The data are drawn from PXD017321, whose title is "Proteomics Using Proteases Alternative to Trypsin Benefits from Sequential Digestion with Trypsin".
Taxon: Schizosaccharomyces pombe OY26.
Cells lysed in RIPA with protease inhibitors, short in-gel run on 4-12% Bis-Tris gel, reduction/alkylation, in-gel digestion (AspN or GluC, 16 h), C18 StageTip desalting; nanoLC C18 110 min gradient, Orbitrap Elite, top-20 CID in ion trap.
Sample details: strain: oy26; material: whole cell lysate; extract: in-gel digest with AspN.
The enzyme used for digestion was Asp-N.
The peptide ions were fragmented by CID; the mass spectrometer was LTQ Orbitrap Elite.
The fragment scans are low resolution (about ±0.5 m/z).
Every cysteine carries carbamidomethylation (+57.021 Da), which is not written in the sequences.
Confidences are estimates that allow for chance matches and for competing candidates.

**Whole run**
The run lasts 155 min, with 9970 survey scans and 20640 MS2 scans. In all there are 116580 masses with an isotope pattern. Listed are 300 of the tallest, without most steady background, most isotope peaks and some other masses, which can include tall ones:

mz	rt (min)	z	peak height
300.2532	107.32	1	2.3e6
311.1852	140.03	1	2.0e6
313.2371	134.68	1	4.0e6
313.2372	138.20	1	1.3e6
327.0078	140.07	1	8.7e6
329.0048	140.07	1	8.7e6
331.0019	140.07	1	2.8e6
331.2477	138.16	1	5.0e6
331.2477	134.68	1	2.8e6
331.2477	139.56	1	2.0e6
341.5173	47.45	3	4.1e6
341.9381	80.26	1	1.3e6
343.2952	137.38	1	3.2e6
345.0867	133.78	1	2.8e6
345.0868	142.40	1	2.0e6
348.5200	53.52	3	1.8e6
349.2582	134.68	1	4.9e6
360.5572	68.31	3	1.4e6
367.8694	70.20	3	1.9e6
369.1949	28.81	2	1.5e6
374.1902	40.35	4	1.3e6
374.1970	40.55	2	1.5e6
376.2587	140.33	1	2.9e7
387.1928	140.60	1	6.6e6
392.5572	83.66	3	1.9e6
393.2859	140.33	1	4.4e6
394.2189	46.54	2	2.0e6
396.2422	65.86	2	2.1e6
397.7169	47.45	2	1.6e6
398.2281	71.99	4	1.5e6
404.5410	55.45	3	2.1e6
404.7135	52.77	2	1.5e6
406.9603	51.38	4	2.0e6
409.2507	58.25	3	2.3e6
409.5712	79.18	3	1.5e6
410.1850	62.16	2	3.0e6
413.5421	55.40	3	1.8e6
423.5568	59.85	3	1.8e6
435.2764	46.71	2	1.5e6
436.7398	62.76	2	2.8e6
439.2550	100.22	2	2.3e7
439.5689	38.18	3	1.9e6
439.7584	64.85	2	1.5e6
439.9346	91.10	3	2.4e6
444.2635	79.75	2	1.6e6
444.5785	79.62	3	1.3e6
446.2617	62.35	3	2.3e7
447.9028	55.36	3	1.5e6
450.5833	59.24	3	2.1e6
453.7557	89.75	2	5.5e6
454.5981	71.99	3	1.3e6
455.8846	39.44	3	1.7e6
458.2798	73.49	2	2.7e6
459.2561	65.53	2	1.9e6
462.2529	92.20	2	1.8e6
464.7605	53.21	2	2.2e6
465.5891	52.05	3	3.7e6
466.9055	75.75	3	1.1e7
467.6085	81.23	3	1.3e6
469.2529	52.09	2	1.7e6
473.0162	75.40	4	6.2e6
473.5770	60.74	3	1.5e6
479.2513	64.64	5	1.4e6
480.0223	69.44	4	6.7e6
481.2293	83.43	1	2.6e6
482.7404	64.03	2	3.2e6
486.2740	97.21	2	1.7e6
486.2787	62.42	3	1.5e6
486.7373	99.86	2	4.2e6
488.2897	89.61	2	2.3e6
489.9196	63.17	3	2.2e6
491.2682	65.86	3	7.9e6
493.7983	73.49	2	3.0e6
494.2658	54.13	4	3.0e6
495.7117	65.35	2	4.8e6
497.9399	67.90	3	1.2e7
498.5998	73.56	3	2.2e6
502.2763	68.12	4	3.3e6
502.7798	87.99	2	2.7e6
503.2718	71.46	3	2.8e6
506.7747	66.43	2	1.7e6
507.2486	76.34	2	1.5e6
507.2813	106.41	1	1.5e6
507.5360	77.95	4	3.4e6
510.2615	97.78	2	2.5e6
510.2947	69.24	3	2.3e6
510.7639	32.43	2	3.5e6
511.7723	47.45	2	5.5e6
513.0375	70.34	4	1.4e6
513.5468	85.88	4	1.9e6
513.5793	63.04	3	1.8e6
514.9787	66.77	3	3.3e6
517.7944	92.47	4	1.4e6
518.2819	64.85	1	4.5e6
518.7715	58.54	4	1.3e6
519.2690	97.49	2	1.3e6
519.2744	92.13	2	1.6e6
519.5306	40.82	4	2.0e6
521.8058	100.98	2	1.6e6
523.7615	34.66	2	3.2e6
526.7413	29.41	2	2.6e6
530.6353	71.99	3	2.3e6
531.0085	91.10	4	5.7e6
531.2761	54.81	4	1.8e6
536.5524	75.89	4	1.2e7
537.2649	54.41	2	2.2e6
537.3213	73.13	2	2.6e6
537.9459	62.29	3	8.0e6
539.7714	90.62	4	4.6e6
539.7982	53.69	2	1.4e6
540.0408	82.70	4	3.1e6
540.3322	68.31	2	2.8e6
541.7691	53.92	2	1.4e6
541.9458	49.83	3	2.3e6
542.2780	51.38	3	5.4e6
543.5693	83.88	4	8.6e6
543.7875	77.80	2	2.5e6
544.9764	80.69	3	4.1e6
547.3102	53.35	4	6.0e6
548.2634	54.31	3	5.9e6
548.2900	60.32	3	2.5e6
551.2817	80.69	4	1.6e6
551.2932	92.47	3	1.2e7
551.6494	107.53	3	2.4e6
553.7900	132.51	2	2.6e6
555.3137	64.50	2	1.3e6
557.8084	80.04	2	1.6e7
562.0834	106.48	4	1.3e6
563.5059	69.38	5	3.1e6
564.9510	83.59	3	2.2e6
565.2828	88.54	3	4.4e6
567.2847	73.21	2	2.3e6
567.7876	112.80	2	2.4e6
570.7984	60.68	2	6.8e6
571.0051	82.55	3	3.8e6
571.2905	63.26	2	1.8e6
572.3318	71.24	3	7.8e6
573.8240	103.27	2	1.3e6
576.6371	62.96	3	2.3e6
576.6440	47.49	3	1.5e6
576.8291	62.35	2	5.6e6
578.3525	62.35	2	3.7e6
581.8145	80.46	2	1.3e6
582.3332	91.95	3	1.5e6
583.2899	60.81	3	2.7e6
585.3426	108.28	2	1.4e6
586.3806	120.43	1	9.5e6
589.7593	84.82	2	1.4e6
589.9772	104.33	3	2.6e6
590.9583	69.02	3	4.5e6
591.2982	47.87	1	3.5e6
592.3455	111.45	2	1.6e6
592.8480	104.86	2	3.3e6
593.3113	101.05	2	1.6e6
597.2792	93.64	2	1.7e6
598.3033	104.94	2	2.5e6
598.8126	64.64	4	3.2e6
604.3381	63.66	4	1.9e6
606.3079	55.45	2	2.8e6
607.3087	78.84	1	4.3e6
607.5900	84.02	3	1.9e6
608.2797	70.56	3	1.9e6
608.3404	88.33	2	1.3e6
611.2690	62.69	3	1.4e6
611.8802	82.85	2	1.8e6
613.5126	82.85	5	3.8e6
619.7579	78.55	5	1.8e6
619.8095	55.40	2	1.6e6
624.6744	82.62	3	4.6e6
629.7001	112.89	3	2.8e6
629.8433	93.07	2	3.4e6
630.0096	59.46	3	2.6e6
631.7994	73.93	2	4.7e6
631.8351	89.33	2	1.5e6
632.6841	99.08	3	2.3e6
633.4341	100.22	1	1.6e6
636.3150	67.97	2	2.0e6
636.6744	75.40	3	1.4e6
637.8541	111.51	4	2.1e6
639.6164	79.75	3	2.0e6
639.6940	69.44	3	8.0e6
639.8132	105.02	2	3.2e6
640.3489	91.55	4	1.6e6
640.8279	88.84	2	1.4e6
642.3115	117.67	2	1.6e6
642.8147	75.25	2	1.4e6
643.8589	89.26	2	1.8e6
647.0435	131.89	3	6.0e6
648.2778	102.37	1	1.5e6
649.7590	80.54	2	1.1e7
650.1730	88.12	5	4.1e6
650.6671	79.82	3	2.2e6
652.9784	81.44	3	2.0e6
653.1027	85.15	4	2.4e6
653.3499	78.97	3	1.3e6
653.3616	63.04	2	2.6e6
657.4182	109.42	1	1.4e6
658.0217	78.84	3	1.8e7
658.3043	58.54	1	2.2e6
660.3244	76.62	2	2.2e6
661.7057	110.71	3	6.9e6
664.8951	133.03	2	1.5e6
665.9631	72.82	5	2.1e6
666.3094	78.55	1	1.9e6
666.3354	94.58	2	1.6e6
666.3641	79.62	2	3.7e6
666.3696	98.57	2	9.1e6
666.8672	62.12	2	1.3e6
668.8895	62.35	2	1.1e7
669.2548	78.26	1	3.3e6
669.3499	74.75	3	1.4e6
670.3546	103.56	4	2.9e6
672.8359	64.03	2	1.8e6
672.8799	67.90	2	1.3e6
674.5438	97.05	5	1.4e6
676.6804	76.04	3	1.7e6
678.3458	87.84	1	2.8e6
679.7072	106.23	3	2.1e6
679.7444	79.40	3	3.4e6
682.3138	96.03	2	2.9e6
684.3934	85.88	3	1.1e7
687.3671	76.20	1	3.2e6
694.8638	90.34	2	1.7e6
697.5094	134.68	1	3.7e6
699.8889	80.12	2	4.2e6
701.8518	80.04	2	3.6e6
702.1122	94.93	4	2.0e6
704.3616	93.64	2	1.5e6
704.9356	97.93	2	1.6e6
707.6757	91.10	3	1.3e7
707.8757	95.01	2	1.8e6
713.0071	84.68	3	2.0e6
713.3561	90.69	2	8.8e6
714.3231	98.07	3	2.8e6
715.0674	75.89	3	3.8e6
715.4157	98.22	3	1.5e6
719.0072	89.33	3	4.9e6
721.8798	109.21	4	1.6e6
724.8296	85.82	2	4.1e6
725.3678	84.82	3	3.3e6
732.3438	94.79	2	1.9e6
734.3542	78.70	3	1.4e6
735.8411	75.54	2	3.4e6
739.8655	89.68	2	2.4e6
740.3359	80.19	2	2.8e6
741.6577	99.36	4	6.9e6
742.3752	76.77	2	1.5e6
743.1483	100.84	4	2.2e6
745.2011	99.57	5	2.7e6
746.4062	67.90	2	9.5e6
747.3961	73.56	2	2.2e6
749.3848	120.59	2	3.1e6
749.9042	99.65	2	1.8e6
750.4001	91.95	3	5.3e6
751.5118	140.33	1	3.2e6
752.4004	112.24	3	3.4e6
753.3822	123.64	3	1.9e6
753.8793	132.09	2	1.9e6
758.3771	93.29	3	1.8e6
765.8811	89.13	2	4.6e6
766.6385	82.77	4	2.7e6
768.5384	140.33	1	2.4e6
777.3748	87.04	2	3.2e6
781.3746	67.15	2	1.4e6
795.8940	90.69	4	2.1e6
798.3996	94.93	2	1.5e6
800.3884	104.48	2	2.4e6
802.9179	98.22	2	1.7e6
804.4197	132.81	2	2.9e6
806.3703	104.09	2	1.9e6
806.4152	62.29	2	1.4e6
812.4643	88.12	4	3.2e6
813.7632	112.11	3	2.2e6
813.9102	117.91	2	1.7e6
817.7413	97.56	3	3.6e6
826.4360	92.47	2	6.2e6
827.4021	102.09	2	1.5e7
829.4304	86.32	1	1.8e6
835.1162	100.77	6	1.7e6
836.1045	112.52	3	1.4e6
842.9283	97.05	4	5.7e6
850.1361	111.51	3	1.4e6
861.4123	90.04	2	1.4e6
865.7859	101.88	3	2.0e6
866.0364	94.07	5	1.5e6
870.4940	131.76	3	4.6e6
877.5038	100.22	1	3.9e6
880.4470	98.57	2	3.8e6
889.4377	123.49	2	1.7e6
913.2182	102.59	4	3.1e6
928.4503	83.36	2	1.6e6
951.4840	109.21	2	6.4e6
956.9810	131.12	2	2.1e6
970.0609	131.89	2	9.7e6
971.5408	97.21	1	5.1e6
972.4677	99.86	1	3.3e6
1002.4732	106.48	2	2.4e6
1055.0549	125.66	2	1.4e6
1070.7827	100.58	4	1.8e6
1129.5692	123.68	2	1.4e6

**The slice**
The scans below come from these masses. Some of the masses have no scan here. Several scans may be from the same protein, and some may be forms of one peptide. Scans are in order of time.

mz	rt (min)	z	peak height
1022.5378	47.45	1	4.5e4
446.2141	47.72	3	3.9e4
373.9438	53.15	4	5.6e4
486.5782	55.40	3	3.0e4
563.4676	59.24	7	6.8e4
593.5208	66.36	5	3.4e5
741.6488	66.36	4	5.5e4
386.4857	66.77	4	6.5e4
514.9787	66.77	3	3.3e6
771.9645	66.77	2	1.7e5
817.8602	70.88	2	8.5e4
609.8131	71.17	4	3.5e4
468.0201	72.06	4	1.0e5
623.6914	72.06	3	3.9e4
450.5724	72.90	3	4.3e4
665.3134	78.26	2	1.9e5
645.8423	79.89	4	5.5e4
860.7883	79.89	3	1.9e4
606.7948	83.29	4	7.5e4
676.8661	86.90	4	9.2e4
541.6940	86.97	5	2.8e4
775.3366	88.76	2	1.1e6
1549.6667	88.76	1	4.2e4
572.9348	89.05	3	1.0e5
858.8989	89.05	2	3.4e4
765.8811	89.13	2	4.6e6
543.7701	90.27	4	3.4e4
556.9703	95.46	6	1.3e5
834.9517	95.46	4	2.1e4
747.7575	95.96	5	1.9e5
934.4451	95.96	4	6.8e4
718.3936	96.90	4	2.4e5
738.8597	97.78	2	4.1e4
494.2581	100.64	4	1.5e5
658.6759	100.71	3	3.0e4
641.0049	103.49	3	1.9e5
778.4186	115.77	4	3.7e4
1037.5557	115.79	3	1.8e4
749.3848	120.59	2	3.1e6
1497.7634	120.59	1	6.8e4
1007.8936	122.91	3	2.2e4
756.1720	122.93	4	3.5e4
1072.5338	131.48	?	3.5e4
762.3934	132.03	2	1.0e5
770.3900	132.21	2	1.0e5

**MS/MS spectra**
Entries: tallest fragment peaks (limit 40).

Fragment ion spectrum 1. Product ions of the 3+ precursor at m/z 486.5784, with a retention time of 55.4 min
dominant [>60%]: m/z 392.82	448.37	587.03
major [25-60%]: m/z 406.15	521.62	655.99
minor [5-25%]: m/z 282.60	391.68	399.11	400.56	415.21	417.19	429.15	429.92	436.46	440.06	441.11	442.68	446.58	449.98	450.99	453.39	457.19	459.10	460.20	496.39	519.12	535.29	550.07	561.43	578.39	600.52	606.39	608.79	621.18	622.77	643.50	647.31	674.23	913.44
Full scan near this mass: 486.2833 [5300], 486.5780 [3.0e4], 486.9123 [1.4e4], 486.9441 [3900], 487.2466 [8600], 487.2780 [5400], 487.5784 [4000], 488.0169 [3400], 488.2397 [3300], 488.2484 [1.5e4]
Possible sequences:
1. DGLMKEYGFKNR [confident, 99%]
Protein: Acireductone dioxygenase (adi1, O94286)
Peak annotations: y4(2+) (282.60), y9(3+) (391.68), y6(2+) (392.82), y3 or b4 (417.19), y7(2+) (457.19), y8(2+) or b9(2+) (521.62), y9(2+) (587.03), y5 (621.18), y10(2+) (643.50), b6 (674.23), y7 (913.44)

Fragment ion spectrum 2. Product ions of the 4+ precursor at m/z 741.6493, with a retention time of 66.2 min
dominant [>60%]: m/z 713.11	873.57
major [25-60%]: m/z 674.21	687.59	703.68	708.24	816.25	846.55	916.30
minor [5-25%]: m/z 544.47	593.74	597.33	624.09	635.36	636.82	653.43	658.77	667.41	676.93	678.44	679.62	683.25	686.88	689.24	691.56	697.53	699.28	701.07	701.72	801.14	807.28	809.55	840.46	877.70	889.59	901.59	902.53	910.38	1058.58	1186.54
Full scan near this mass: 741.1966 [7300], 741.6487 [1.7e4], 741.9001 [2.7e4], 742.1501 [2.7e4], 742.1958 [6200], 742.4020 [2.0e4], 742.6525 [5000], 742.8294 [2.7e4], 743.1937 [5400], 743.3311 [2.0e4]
Possible sequences:
1. DSGPAPKLYEKFHFTTSGVAQRAKKTV [fairly confident, 90%]
Protein: Probable transketolase (SPBC2G5.05, Q9URM2)
Peak annotations: y15(3+) (544.47), b11(2+) or y16(3+) (593.74), b7-18 (635.36), b7 (653.43), b12(2+) (667.41), y13(2+) (674.21), b14(2+) (809.55), y15(2+) (816.25), y22(3+) (846.55), b24(3+) (873.57), y16(2+) (889.59), y8 (901.59), b25(3+) (916.30), b10 (1058.58), b11 (1186.54)

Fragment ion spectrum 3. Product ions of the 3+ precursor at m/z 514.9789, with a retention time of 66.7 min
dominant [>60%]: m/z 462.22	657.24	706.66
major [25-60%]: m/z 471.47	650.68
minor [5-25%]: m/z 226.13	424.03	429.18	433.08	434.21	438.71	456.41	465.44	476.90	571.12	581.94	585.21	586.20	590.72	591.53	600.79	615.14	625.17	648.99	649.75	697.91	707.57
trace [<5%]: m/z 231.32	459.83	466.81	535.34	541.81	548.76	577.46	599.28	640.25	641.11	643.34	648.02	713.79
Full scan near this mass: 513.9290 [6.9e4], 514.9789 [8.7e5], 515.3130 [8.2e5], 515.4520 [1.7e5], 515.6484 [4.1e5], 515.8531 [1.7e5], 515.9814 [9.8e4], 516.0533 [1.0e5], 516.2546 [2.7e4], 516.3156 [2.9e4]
Possible sequences:
1. DKAVATRKLSEIVL [confident, 99%]
Protein: Probable transketolase (SPBC2G5.05, Q9URM2)
Peak annotations: b2-18 (226.13), y2 (231.32), b12(3+) (438.71), b13(3+) (471.47), y13(3+) (476.90), b6 (586.20), b11(2+) (600.79), y11(2+) (615.14), y12(2+) (650.68), b12(2+) (657.24), b13-17(2+) or b13-18(2+) (697.91), b13(2+) (706.66)

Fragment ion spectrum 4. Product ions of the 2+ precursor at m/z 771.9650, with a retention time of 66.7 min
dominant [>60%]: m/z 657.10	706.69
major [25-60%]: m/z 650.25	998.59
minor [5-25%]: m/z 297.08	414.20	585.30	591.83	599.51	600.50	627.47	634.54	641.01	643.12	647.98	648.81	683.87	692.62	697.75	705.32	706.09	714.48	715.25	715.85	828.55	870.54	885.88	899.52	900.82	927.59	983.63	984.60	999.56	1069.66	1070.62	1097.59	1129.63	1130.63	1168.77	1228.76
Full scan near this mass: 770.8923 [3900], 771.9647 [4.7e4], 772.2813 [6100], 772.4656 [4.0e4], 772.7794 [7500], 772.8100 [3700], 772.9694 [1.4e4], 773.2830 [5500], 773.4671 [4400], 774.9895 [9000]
The same neutral mass as scan 3, at another charge and at about the same time. Recurring here: that scan's b11(2+), b12(2+), b13(2+) and y12(2+).
Possible sequences:
1. DKAVATRKLSEIVL [confident, 99%]
Protein: Probable transketolase (SPBC2G5.05, Q9URM2)
Peak annotations: b3-18 (297.08), b4 (414.20), b11(2+) (600.50), y12(2+) (650.25), b12(2+) (657.10), b13(2+) (706.69), y13(2+) or a7 (714.48), b8 (870.54), b9 (983.63), b9 isotope (984.60), b10 (1070.62), y10 (1129.63), y10 isotope (1130.63), y11 (1228.76)

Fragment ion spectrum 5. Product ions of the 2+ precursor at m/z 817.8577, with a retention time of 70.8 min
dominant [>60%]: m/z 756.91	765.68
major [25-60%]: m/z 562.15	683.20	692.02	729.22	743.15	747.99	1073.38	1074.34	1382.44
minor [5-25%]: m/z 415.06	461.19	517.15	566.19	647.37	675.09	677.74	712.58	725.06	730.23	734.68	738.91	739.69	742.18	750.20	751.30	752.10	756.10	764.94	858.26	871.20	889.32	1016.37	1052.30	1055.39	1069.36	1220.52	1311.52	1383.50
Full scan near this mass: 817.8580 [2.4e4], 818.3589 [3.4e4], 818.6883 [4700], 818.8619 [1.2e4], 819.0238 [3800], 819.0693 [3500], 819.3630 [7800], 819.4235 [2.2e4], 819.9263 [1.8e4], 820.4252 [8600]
Possible sequences:
1. DANNFGGTEYGGKAFS [confident, 99%]
Protein: Mannose-6-phosphate isomerase (pmi40, O43014)
Peak annotations: b4 (415.06), b5 (562.15), y6 (566.19), b14(2+) (692.02), y14(2+) (725.06), y7 (729.22), y7 isotope (730.23), y15-18(2+) (751.30), y8 (858.26), b9-17 (889.32), y10 (1016.37), b10-17 (1052.30), y11-18 (1055.39), b10 (1069.36), y11 (1073.38), y11 isotope (1074.34), y12 (1220.52), b13 (1311.52), b14 (1382.44), b14 isotope (1383.50)

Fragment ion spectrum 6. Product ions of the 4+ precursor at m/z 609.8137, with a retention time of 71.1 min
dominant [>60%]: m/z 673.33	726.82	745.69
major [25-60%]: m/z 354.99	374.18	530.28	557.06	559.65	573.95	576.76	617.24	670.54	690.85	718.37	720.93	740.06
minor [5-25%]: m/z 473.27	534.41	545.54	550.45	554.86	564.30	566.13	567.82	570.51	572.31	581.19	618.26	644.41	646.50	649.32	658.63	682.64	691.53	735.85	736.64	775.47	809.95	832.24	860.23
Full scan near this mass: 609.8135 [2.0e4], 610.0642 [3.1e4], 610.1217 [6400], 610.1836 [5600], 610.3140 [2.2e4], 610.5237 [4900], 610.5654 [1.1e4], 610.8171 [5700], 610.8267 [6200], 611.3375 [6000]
Possible sequences:
1. DSGPAPKLYEKFHFTTSGVAQR [fairly confident, 90%]
Protein: Probable transketolase (SPBC2G5.05, Q9URM2)
Peak annotations: y3 (374.18), y4 (473.27), y5 (530.28), b15(3+) (573.95), y6 (617.24), y6 isotope (618.26), y17(3+) (670.54), y7 (718.37), b13-18(2+) or y19(3+) (726.82), b13(2+) (735.85), b15(2+) (860.23)

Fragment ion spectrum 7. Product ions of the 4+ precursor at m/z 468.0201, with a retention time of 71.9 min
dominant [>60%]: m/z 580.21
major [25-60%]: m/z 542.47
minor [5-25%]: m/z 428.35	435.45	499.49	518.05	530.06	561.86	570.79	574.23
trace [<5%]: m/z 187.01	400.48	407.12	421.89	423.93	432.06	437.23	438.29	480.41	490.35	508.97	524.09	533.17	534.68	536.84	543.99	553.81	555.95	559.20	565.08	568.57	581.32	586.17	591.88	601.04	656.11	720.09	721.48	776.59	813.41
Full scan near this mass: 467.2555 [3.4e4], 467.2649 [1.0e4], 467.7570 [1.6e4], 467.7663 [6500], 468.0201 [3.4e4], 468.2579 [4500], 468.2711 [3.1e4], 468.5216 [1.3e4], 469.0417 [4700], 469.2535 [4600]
Possible sequences:
1. GELKEILKQRYHELL [confident, 99%]
Protein: Malic acid transport protein (mae1, P50537)
Peak annotations: b4 (428.35), b12(3+) (499.49), y12-18(3+) (518.05), b13(3+) (542.47), y8(2+) (543.99), y13(3+) (561.86), b14(3+) (580.21), y11(2+) (721.48)

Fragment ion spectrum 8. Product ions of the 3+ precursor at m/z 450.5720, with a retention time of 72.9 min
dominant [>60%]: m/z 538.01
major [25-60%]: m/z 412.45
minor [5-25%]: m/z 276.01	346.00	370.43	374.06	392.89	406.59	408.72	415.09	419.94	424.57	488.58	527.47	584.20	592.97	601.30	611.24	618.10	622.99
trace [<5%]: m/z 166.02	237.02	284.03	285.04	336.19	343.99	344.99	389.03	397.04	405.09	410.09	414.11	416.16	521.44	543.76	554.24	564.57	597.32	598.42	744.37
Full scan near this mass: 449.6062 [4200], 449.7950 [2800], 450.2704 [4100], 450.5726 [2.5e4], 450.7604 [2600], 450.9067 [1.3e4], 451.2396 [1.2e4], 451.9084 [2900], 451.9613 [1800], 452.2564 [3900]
Possible sequences:
1. DCVHVKKLFGF [confident, 99%]
Protein: Probable transketolase (SPBC2G5.05, Q9URM2)
Peak annotations: y1 (166.02), b2 (276.01), y10(3+) (412.45), y7(2+) (419.94), y8(2+) (488.58), y9(2+) (538.01), b10(2+) (592.97), y10(2+) (618.10)

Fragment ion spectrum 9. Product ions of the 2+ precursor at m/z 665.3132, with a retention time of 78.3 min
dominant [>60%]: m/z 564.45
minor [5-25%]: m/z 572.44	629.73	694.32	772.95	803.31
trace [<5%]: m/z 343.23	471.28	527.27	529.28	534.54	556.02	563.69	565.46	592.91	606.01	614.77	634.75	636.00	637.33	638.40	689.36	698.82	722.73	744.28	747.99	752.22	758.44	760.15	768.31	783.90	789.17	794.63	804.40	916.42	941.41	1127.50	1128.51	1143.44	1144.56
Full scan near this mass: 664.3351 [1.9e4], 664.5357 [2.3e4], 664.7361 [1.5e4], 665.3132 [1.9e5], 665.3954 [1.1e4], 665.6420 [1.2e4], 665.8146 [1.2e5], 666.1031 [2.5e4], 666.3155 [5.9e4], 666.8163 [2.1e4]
Possible sequences:
1. AMPNINCWRPA [confident, 99%]
Protein: Probable transketolase (SPBC2G5.05, Q9URM2)
Peak annotations: y3 (343.23), b5 (527.27), y4 (529.28), y9(2+) (564.45), y10(2+) (629.73), y5 (689.36), y6 (803.31), y6 isotope (804.40), y9 (1127.50), y9 isotope (1128.51), b9 (1143.44), b9 isotope (1144.56)

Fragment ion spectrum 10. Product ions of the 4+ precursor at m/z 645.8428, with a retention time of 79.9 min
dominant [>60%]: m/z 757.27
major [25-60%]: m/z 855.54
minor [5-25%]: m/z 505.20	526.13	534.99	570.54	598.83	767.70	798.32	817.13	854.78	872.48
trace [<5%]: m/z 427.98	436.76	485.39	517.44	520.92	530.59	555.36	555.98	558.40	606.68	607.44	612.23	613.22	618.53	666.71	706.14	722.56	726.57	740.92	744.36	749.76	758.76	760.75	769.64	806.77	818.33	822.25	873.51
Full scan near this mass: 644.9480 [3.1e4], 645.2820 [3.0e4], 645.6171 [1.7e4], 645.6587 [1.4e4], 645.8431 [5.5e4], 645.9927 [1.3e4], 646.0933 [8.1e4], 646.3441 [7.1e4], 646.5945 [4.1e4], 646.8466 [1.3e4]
Possible sequences:
1. DAKSQLTQPVPFAKACGSGKTLLY [fairly confident, 90%]
Protein: Mannose-6-phosphate isomerase (pmi40, O43014)
Peak annotations: y14(3+) (505.20), b10(2+) (534.99), y16(3+) (570.54), b7 (744.36), y14(2+) (757.27), y16(2+) (854.78), b8 (872.48), b8 isotope (873.51)

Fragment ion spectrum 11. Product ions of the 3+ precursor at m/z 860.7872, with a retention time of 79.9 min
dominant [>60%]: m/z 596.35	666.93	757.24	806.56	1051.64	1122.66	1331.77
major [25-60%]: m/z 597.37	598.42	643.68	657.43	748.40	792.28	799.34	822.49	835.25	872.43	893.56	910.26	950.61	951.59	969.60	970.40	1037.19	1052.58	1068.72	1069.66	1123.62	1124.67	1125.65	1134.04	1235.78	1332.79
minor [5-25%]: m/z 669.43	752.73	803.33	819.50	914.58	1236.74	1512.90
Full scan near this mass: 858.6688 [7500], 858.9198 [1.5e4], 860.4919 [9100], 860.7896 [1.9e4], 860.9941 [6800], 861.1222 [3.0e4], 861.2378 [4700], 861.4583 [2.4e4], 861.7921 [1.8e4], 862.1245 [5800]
Possible sequences:
1. DAKSQLTQPVPFAKACGSGKTLLY [fairly confident, 90%]
Protein: Mannose-6-phosphate isomerase (pmi40, O43014)
Peak annotations: y14(2+) (757.24), b15(2+) (792.28), y15(2+) (806.56), b16(2+) or b8 (872.43), y17-18(2+) (910.26), b9 or y18(2+) (969.60), b10-17 or y10-18 (1051.64), b10 (1068.72), y10 (1069.66), y21(2+) (1134.04), y14 (1512.90)

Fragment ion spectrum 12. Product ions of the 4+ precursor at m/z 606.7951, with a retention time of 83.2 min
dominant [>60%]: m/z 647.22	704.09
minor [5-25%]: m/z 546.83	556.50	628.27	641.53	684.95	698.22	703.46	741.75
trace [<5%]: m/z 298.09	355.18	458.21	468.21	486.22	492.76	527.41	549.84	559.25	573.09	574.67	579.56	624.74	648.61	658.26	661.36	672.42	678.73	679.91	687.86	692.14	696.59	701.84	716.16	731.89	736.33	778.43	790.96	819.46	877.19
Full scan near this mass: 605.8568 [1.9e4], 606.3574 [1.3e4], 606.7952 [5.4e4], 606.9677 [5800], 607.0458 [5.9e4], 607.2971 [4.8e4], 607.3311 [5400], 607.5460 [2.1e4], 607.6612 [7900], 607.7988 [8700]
Possible sequences:
1. DSIGLGEDGPTHQPIETFAHFR [confident, 99%]
Protein: Probable transketolase (SPBC2G5.05, Q9URM2)
Peak annotations: b3-18 (298.09), b5-18 (468.21), b5 (486.22), y14(3+) (546.83), y17(3+) (647.22), b7 (672.42), y18(3+) (684.95), y11(2+) (692.14), y19(3+) (704.09), y20(3+) (741.75), y14(2+) (819.46), y15(2+) (877.19)

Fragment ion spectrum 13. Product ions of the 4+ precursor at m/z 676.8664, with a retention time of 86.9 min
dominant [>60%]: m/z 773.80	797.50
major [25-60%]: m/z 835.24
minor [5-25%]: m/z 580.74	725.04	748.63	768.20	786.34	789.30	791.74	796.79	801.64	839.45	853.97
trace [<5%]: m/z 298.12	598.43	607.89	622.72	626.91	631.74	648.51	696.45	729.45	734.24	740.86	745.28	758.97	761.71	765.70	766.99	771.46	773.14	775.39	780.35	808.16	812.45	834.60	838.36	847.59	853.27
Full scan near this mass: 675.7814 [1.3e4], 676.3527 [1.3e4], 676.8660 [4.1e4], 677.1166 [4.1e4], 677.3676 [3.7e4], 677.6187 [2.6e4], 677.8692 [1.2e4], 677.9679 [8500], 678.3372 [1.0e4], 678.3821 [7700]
Possible sequences:
1. DSIAPLREFVGEEAVRQFKGTVKQ [fairly confident, 90%]
Protein: Mannose-6-phosphate isomerase (pmi40, O43014)
Peak annotations: b3-18 (298.12), b19(3+) (725.04), y20(3+) (773.80), y14(2+) (789.30), y21(3+) (797.50), y22(3+) (835.24)

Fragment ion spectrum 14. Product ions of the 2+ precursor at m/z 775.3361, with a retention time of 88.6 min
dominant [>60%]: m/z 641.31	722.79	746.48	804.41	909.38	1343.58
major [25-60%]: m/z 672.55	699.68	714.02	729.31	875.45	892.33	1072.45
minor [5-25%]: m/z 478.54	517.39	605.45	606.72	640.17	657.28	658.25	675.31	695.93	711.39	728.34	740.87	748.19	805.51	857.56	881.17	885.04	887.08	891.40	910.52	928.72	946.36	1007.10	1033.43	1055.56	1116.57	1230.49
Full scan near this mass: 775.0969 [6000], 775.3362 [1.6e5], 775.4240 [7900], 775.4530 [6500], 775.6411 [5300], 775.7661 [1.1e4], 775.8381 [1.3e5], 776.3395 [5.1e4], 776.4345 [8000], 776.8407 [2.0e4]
Possible sequences:
1. DGNETSAAYYSALTS [confident, 99%]
Protein: Probable transketolase (SPBC2G5.05, Q9URM2)
Peak annotations: y6 (641.31), b7-18 (657.28), b7-17 (658.25), b7 (675.31), b8-18 (728.34), b8-17 (729.31), b8 (746.48), y7 (804.41), y7 isotope (805.51), y8 (875.45), b9-18 (891.40), b9-17 (892.33), b9 (909.38), b9 isotope (910.52), y9 (946.36), y10 (1033.43), b10 (1072.45), y11-18 (1116.57), b12 (1230.49), b13 (1343.58)

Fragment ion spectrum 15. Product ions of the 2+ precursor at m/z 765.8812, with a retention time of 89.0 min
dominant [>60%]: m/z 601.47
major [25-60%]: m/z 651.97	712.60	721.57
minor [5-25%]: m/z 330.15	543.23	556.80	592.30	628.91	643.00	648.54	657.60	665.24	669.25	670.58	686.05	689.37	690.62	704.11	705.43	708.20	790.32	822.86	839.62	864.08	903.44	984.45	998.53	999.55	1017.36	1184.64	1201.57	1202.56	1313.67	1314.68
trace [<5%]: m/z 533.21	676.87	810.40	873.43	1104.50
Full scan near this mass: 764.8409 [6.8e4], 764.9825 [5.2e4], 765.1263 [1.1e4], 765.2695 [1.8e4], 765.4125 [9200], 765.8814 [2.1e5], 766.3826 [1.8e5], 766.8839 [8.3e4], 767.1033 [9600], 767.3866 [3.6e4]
Possible sequences:
1. DLTPSNLTRWEGAA [confident, 99%]
Protein: Probable transketolase (SPBC2G5.05, Q9URM2)
Peak annotations: b3 (330.15), y5 (533.21), y11-18(2+) (592.30), y11(2+) (601.47), y12-18(2+) (643.00), b11-18(2+) (648.54), y12(2+) (651.97), b12(2+) (686.05), y6 (689.37), b13-18(2+) (712.60), b13(2+) (721.57), y7 (790.32), y8 (903.44), b9 (998.53), y10 (1104.50), b10 (1184.64), y11 (1201.57), y11 isotope (1202.56), b11 (1313.67), b11 isotope (1314.68)

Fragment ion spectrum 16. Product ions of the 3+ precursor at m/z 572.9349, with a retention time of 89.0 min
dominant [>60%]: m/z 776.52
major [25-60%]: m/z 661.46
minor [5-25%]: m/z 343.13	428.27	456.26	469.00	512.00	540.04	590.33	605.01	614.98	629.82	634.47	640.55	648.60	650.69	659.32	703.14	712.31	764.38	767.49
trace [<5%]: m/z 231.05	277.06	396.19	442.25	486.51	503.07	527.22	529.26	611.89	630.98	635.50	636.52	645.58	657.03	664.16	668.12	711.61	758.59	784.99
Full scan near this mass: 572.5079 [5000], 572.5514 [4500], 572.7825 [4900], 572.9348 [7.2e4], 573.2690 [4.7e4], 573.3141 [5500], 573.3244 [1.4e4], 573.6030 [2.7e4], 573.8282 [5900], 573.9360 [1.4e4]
Possible sequences:
1. DDNHKPEMAVALTEF [fairly confident, 90%]
Protein: Mannose-6-phosphate isomerase (pmi40, O43014)
Peak annotations: b2 (231.05), y3 (396.19), b11(2+) (605.01), b12(2+) (661.46), b13(2+) (712.31), b14-18(2+) (767.49), b14(2+) (776.52)

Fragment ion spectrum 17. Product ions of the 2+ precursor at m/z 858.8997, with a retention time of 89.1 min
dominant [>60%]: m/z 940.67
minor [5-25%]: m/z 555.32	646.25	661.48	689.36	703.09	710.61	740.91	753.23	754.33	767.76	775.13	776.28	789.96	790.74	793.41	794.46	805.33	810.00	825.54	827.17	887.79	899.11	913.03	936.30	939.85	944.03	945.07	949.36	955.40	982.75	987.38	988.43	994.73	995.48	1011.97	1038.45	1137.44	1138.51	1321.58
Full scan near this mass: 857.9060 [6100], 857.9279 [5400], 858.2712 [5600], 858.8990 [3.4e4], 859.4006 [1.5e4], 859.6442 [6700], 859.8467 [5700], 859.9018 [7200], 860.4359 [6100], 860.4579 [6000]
Possible sequences:
1. DDNHKPEMAVALTEF [fairly confident, 90%]
Protein: Mannose-6-phosphate isomerase (pmi40, O43014)
Peak annotations: b12(2+) or y6-18 (661.48), b6-18 (689.36), b8-18 (949.36), b9 (1038.45), b10 (1137.44), b10 isotope (1138.51), b12 (1321.58)

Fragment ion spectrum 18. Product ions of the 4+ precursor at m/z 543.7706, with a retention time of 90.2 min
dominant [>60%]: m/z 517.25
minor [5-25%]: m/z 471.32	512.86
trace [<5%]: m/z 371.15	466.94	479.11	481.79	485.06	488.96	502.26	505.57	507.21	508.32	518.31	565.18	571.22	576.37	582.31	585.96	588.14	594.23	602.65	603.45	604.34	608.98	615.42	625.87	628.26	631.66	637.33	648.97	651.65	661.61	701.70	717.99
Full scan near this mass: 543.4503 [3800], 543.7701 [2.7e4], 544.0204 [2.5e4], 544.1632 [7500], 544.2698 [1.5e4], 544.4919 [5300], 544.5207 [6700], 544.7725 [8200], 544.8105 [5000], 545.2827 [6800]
Possible sequences: unassigned

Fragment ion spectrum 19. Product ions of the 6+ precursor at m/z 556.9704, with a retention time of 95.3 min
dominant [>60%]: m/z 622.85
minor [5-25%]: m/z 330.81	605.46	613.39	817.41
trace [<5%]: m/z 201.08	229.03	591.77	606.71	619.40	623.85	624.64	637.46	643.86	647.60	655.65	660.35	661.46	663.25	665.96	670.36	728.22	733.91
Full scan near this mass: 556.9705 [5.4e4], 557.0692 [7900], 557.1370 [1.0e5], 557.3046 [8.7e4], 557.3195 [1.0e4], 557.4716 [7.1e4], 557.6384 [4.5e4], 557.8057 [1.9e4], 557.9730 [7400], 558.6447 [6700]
Possible sequences:
1. DLSNQLERILSRKFPEGWEKHLPVYKPG [tentative, 60%]
Protein: Probable transketolase (SPBC2G5.05, Q9URM2), if the peptide is right
Peak annotations: a2 (201.08), y6(2+) (330.81), y6 (660.35)

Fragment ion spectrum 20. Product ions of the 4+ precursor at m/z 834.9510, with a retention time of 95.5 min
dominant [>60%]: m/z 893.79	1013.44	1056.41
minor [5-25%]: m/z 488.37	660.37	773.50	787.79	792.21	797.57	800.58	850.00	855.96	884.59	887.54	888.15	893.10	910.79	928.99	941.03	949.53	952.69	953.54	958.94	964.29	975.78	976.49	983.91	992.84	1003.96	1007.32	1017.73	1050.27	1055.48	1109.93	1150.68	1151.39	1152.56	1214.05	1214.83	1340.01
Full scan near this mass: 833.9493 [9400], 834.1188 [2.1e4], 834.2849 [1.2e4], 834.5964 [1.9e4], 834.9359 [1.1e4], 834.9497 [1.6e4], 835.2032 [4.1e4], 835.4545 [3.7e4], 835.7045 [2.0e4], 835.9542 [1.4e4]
Possible sequences:
1. DLSNQLERILSRKFPEGWEKHLPVYKPG [fairly confident, 90%]
Protein: Probable transketolase (SPBC2G5.05, Q9URM2)
Peak annotations: y6 (660.37), y7 (773.50), b7 (800.58), b24(3+) (958.94), b16(2+) (964.29), b17(2+) (992.84), b20(2+) (1214.05)

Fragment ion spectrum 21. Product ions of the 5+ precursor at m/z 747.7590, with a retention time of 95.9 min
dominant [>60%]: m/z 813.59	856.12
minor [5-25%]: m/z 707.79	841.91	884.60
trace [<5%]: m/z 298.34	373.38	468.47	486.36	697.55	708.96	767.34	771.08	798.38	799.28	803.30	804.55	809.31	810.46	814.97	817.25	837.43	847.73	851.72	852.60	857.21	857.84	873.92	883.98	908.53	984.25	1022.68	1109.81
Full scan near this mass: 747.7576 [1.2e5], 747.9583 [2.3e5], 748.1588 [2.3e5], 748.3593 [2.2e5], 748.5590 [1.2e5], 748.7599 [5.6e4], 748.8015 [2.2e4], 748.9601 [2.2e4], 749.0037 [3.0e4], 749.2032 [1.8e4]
Possible sequences:
1. DSIGLGEDGPTHQPIETFAHFRAMPNINCWRPA [fairly confident, 90%]
Protein: Probable transketolase (SPBC2G5.05, Q9URM2)
Peak annotations: none

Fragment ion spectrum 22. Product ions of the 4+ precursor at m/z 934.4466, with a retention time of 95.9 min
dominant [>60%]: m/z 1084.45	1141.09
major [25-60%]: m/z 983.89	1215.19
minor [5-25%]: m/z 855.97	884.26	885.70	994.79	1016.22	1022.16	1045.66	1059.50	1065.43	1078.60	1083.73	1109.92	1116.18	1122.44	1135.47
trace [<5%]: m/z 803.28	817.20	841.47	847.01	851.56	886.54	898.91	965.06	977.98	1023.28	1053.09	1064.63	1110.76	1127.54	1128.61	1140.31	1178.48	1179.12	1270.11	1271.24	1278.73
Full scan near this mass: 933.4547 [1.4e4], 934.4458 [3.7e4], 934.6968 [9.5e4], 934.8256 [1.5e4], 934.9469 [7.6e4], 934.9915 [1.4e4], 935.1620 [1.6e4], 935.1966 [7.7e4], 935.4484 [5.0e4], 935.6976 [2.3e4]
Possible sequences:
1. DSIGLGEDGPTHQPIETFAHFRAMPNINCWRPA [fairly confident, 90%]
Protein: Probable transketolase (SPBC2G5.05, Q9URM2)
Peak annotations: y6 (803.28), b19(2+) or y25(3+) (983.89), y26(3+) (1022.16), y9 (1127.54), y21(2+) (1278.73)

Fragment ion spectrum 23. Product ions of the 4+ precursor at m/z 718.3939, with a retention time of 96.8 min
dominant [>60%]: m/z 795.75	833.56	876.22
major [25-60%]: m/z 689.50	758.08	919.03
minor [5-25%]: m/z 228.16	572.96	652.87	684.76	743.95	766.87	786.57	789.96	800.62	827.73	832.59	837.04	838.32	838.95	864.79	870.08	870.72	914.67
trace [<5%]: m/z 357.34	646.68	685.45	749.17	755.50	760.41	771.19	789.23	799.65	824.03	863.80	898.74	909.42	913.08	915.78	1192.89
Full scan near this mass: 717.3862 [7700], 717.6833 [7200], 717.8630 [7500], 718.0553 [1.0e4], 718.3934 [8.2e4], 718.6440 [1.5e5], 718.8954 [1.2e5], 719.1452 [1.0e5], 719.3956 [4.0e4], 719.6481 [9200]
Possible sequences: unassigned

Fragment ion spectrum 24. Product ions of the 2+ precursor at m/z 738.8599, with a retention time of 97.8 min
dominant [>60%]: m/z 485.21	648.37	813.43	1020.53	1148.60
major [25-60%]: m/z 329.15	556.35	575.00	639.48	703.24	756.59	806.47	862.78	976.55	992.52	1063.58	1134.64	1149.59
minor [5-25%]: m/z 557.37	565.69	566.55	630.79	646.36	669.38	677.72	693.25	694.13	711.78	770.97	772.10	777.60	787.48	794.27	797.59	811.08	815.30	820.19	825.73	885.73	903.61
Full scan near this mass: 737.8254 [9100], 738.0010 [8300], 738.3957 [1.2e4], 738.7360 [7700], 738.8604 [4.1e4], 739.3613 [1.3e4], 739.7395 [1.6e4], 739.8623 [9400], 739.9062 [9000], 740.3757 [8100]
Possible sequences:
1. DNLASYGSLARFY [confident, 99%]
Protein: Probable proteasome subunit beta type-7 (SPBC577.10, Q9USQ9)
Peak annotations: y2 (329.15), y3 (485.21), y4 (556.35), y4 isotope (557.37), b11(2+) (575.00), b6-18 (646.36), b12(2+) (648.37), y5 (669.38), y6 (756.59), y7 (813.43), y8 (976.55), b10 (992.52), y9 (1063.58), y10 (1134.64), b11 (1148.60), b11 isotope (1149.59)

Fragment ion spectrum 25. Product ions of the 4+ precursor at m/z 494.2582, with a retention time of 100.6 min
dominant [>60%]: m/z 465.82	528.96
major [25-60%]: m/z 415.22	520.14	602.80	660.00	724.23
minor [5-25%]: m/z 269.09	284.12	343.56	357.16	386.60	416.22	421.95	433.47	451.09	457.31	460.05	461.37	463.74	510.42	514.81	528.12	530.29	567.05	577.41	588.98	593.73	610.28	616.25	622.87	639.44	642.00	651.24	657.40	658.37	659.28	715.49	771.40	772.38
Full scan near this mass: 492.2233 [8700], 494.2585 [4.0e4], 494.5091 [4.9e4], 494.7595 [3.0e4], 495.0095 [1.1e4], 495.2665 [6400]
Possible sequences:
1. DERKALETLFNELMHK [confident, 99%]
Protein: Mannose-6-phosphate isomerase (pmi40, O43014)
Peak annotations: y2 (284.12), b6(2+) (357.16), y3 (415.22), y3 isotope (416.22), b7(2+) (421.95), y4-18 (510.42), y4 (528.12), b9(2+) (528.96), y9(2+) (567.05), b10(2+) (602.80), y5-18 (639.44), y5 (657.40), y5 isotope (658.37), b11(2+) (659.28), b12(2+) (724.23), y6 (771.40)

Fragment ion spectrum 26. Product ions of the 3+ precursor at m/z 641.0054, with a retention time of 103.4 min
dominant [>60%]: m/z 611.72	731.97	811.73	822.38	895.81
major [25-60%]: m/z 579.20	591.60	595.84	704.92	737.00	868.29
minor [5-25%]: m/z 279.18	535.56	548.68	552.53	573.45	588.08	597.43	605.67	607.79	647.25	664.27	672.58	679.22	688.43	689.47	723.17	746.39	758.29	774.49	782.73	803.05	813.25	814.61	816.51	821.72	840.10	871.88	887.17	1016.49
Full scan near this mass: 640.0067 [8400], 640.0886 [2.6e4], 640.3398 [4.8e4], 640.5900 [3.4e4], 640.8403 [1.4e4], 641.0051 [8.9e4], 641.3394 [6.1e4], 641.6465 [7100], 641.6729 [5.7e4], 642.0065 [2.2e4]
Possible sequences:
1. DALCGFRPVKQIEQFL [fairly confident, 90%]
Protein: Mannose-6-phosphate isomerase (pmi40, O43014)
Peak annotations: y2 (279.18), b14(3+) (548.68), y14(3+) (579.20), b6 (664.27), b13(2+) (758.29), y13(2+) (811.73), b14(2+) (822.38), y14(2+) (868.29), b15(2+) (895.81), b9 (1016.49)

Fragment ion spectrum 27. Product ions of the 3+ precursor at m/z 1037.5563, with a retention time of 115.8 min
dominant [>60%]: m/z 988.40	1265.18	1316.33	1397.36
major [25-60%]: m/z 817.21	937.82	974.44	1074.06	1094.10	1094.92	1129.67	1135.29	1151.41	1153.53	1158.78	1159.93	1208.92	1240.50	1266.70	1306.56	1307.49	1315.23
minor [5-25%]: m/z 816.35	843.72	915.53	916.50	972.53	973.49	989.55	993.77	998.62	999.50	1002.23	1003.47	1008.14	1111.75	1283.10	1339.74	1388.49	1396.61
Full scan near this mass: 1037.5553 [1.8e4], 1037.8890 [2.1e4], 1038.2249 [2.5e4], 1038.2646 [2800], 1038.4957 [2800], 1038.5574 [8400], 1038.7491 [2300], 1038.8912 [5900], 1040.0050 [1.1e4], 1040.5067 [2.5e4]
Possible sequences:
1. DNVIRLGFTPKFKDIETLVNNLTYQTA [fairly confident, 90%]
Protein: Mannose-6-phosphate isomerase (pmi40, O43014)
Peak annotations: b14(2+) (816.35), b22(3+) (843.72), b8 (915.53), b16(2+) (937.82), b25(3+) (974.44), b17(2+) (988.40), b9-18 (998.62), b26(3+) (1008.14), b19(2+) (1094.10), b20(2+) (1151.41), b22(2+) (1265.18), b23(2+) (1315.23), b24(2+) (1396.61)

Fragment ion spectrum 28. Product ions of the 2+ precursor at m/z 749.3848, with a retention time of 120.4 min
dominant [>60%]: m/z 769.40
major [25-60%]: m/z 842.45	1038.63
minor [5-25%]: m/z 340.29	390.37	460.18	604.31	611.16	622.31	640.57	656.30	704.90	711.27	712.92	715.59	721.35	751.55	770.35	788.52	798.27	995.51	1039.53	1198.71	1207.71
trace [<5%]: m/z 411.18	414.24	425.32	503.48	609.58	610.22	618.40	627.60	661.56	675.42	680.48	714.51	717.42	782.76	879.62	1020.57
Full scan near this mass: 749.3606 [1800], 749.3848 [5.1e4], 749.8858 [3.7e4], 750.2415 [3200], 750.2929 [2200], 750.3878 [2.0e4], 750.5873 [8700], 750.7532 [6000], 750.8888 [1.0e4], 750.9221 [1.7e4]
Possible sequences:
1. DALCPVLPELVGGSA [confident, 99%]
Protein: Probable transketolase (SPBC2G5.05, Q9URM2)
Peak annotations: b4 (460.18), b6 (656.30), y8-18 (711.27), b7-18 (751.55), b7 (769.40), b7 isotope (770.35), y9 (842.45), b9 (995.51), y11-18 (1020.57), y11 (1038.63), y11 isotope (1039.53), y12 (1198.71), b11 (1207.71)

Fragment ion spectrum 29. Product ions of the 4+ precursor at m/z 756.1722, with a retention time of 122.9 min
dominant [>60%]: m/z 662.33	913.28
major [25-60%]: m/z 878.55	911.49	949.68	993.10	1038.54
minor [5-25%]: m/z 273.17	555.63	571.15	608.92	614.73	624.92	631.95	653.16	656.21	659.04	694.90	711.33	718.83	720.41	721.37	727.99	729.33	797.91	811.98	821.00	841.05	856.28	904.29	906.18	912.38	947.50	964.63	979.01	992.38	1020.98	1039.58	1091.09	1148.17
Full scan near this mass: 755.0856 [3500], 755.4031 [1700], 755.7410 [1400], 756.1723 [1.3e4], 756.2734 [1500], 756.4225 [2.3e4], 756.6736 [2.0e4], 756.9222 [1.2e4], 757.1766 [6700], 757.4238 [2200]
Possible sequences:
1. DKAVATRKLSEIVLDALCPVLPELVGGSA [fairly confident, 90%]
Protein: Probable transketolase (SPBC2G5.05, Q9URM2)
Peak annotations: y4-18 (273.17), b16(3+) (571.15), b17(3+) (608.92), b18(3+) (662.33), y8-18 (711.33), y8 (729.33), b16(2+) (856.28), b24(3+) (878.55), b25(3+) (911.49), b27(3+) (949.68), b18(2+) (992.38), y11 (1038.54), y11 isotope (1039.58), b20(2+) (1091.09)

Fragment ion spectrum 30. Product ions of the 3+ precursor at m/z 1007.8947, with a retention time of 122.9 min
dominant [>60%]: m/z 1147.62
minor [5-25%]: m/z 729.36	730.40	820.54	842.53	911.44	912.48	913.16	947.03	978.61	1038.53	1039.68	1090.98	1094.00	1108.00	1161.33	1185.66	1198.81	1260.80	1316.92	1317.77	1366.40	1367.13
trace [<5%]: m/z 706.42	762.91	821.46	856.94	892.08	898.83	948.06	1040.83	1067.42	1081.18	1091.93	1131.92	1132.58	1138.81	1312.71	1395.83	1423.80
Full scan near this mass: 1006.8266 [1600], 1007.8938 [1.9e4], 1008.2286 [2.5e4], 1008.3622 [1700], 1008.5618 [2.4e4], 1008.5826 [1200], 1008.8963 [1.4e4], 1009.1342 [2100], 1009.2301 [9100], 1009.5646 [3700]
Same neutral mass as scan 29, in a different charge state and at about the same time. The peaks in common include scan 29's b20(2+), y8 and y11.
Possible sequences:
1. DKAVATRKLSEIVLDALCPVLPELVGGSA [fairly confident, 90%]
Protein: Probable transketolase (SPBC2G5.05, Q9URM2)
Peak annotations: b13(2+) (706.42), y8 (729.36), y8 isotope (730.40), b14(2+) (762.91), b15(2+) (820.54), y9 (842.53), b17(2+) (912.48), y11 (1038.53), y11 isotope (1039.68), b20(2+) (1090.98), b21(2+) (1147.62), y12 (1198.81), b12 (1312.71), b24(2+) (1316.92), b25(2+) (1366.40)

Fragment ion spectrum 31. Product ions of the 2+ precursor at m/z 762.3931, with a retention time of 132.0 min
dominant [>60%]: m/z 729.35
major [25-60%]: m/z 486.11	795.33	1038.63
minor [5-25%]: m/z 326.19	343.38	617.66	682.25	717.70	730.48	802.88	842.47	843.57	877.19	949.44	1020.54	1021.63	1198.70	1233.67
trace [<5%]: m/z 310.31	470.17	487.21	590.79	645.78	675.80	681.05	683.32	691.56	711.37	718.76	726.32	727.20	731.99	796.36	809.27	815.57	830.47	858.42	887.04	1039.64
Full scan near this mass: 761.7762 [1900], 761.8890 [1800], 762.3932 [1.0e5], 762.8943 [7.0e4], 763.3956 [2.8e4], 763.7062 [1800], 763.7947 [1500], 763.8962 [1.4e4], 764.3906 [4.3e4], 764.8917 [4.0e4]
Possible sequences:
1. (+26)-DALCPVLPELVGGSA [tentative, 40%]
Protein: Probable transketolase (SPBC2G5.05, Q9URM2), if the peptide is right
Peak annotations: b3 (326.19), b4 (486.11), b4 isotope (487.21), b6 (682.25), b6 isotope (683.32), y8-18 (711.37), y8 (729.35), y8 isotope (730.48), b7 (795.33), b7 isotope (796.36), y9 (842.47), y9 isotope (843.57), y11-18 (1020.54), y11 (1038.63), y11 isotope (1039.64), y12 (1198.70), b11 (1233.67)

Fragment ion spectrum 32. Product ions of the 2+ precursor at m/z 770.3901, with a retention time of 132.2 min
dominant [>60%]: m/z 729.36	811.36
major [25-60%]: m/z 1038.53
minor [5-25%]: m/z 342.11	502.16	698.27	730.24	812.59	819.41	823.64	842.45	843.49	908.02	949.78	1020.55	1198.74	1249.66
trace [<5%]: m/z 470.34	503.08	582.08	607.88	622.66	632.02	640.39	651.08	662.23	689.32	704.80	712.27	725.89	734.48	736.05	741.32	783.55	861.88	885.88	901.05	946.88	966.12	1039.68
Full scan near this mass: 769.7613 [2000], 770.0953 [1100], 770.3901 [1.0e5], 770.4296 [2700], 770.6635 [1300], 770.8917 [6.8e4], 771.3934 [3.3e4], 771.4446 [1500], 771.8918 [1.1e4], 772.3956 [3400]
Compared with scan 28, the neutral mass is about 42.01 Da heavier. Shared peaks include that scan's y9 and y11. Moved by the same mass: that scan's b4 to 502.16, b6 to 698.27, b7 to 811.36, b11 to 1249.66.
Possible sequences:
1. (ac)-DALCPVLPELVGGSA [fairly confident, 85%]
Protein: Probable transketolase (SPBC2G5.05, Q9URM2)
Peak annotations: b3 (342.11), b4 (502.16), b4 isotope (503.08), b6 (698.27), y8 (729.36), y8 isotope (730.24), b7 (811.36), y9 (842.45), y9 isotope (843.49), y11-18 (1020.55), y11 (1038.53), y11 isotope (1039.68), b11 (1249.66)

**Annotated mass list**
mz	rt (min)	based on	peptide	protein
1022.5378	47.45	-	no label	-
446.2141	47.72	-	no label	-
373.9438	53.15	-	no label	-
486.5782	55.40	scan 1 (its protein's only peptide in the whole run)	DGLMKEYGFKNR	adi1 (rests on one peptide)
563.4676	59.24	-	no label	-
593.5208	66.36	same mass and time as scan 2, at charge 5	DSGPAPKLYEKFHFTTSGVAQRAKKTV	SPBC2G5.05
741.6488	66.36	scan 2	DSGPAPKLYEKFHFTTSGVAQRAKKTV	SPBC2G5.05
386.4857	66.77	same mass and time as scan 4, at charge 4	DKAVATRKLSEIVL	SPBC2G5.05
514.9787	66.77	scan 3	DKAVATRKLSEIVL	SPBC2G5.05
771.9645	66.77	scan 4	DKAVATRKLSEIVL	SPBC2G5.05
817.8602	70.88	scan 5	DANNFGGTEYGGKAFS	pmi40
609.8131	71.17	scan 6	DSGPAPKLYEKFHFTTSGVAQR	SPBC2G5.05
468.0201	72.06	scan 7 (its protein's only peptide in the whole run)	GELKEILKQRYHELL	mae1 (rests on one peptide)
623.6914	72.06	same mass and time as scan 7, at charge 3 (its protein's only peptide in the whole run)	GELKEILKQRYHELL	mae1 (rests on one peptide)
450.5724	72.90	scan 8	DCVHVKKLFGF	SPBC2G5.05
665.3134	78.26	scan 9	AMPNINCWRPA	SPBC2G5.05
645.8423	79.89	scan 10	DAKSQLTQPVPFAKACGSGKTLLY	pmi40
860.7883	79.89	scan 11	DAKSQLTQPVPFAKACGSGKTLLY	pmi40
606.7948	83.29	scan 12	DSIGLGEDGPTHQPIETFAHFR	SPBC2G5.05
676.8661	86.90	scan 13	DSIAPLREFVGEEAVRQFKGTVKQ	pmi40
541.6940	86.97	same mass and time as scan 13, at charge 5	DSIAPLREFVGEEAVRQFKGTVKQ	pmi40
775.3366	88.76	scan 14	DGNETSAAYYSALTS	SPBC2G5.05
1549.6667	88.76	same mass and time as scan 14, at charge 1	DGNETSAAYYSALTS	SPBC2G5.05
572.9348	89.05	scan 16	DDNHKPEMAVALTEF	pmi40
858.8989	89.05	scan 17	DDNHKPEMAVALTEF	pmi40
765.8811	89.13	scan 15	DLTPSNLTRWEGAA	SPBC2G5.05
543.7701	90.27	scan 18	no label	-
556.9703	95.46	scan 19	DLSNQLERILSRKFPEGWEKHLPVYKPG (uncertain)	SPBC2G5.05, if the peptide is right
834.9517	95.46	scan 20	DLSNQLERILSRKFPEGWEKHLPVYKPG	SPBC2G5.05
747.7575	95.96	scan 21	DSIGLGEDGPTHQPIETFAHFRAMPNINCWRPA	SPBC2G5.05
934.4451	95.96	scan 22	DSIGLGEDGPTHQPIETFAHFRAMPNINCWRPA	SPBC2G5.05
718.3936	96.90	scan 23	no label	-
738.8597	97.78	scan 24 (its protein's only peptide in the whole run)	DNLASYGSLARFY	SPBC577.10 (rests on one peptide)
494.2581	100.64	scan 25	DERKALETLFNELMHK	pmi40
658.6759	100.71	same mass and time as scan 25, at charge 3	DERKALETLFNELMHK	pmi40
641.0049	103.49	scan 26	DALCGFRPVKQIEQFL	pmi40
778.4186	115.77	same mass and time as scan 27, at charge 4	DNVIRLGFTPKFKDIETLVNNLTYQTA	pmi40
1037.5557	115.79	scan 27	DNVIRLGFTPKFKDIETLVNNLTYQTA	pmi40
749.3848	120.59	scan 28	DALCPVLPELVGGSA	SPBC2G5.05
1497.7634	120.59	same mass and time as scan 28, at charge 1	DALCPVLPELVGGSA	SPBC2G5.05
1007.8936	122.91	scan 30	DKAVATRKLSEIVLDALCPVLPELVGGSA	SPBC2G5.05
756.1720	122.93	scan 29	DKAVATRKLSEIVLDALCPVLPELVGGSA	SPBC2G5.05
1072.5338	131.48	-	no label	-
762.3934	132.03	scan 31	(+26)-DALCPVLPELVGGSA (only a guess)	SPBC2G5.05, if the peptide is right
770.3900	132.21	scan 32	(ac)-DALCPVLPELVGGSA	SPBC2G5.05

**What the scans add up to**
- Scans 2, 3, 4, 6, 8, 9, 12, 14, 15, 20, 21, 22, 28, 29, 30 and 32: 12 peptides of Probable transketolase (SPBC2G5.05, Q9URM2). These scans cover residues 276-286, 329-399, 473-520 and 642-668 of its 685 residues. Scans 19 and 31 may belong here too.
- Scans 5, 10, 11, 13, 16, 17, 25, 26 and 27: 7 peptides of Mannose-6-phosphate isomerase (pmi40, O43014). These scans cover residues 120-190, 209-224 and 280-330 of its 412 residues.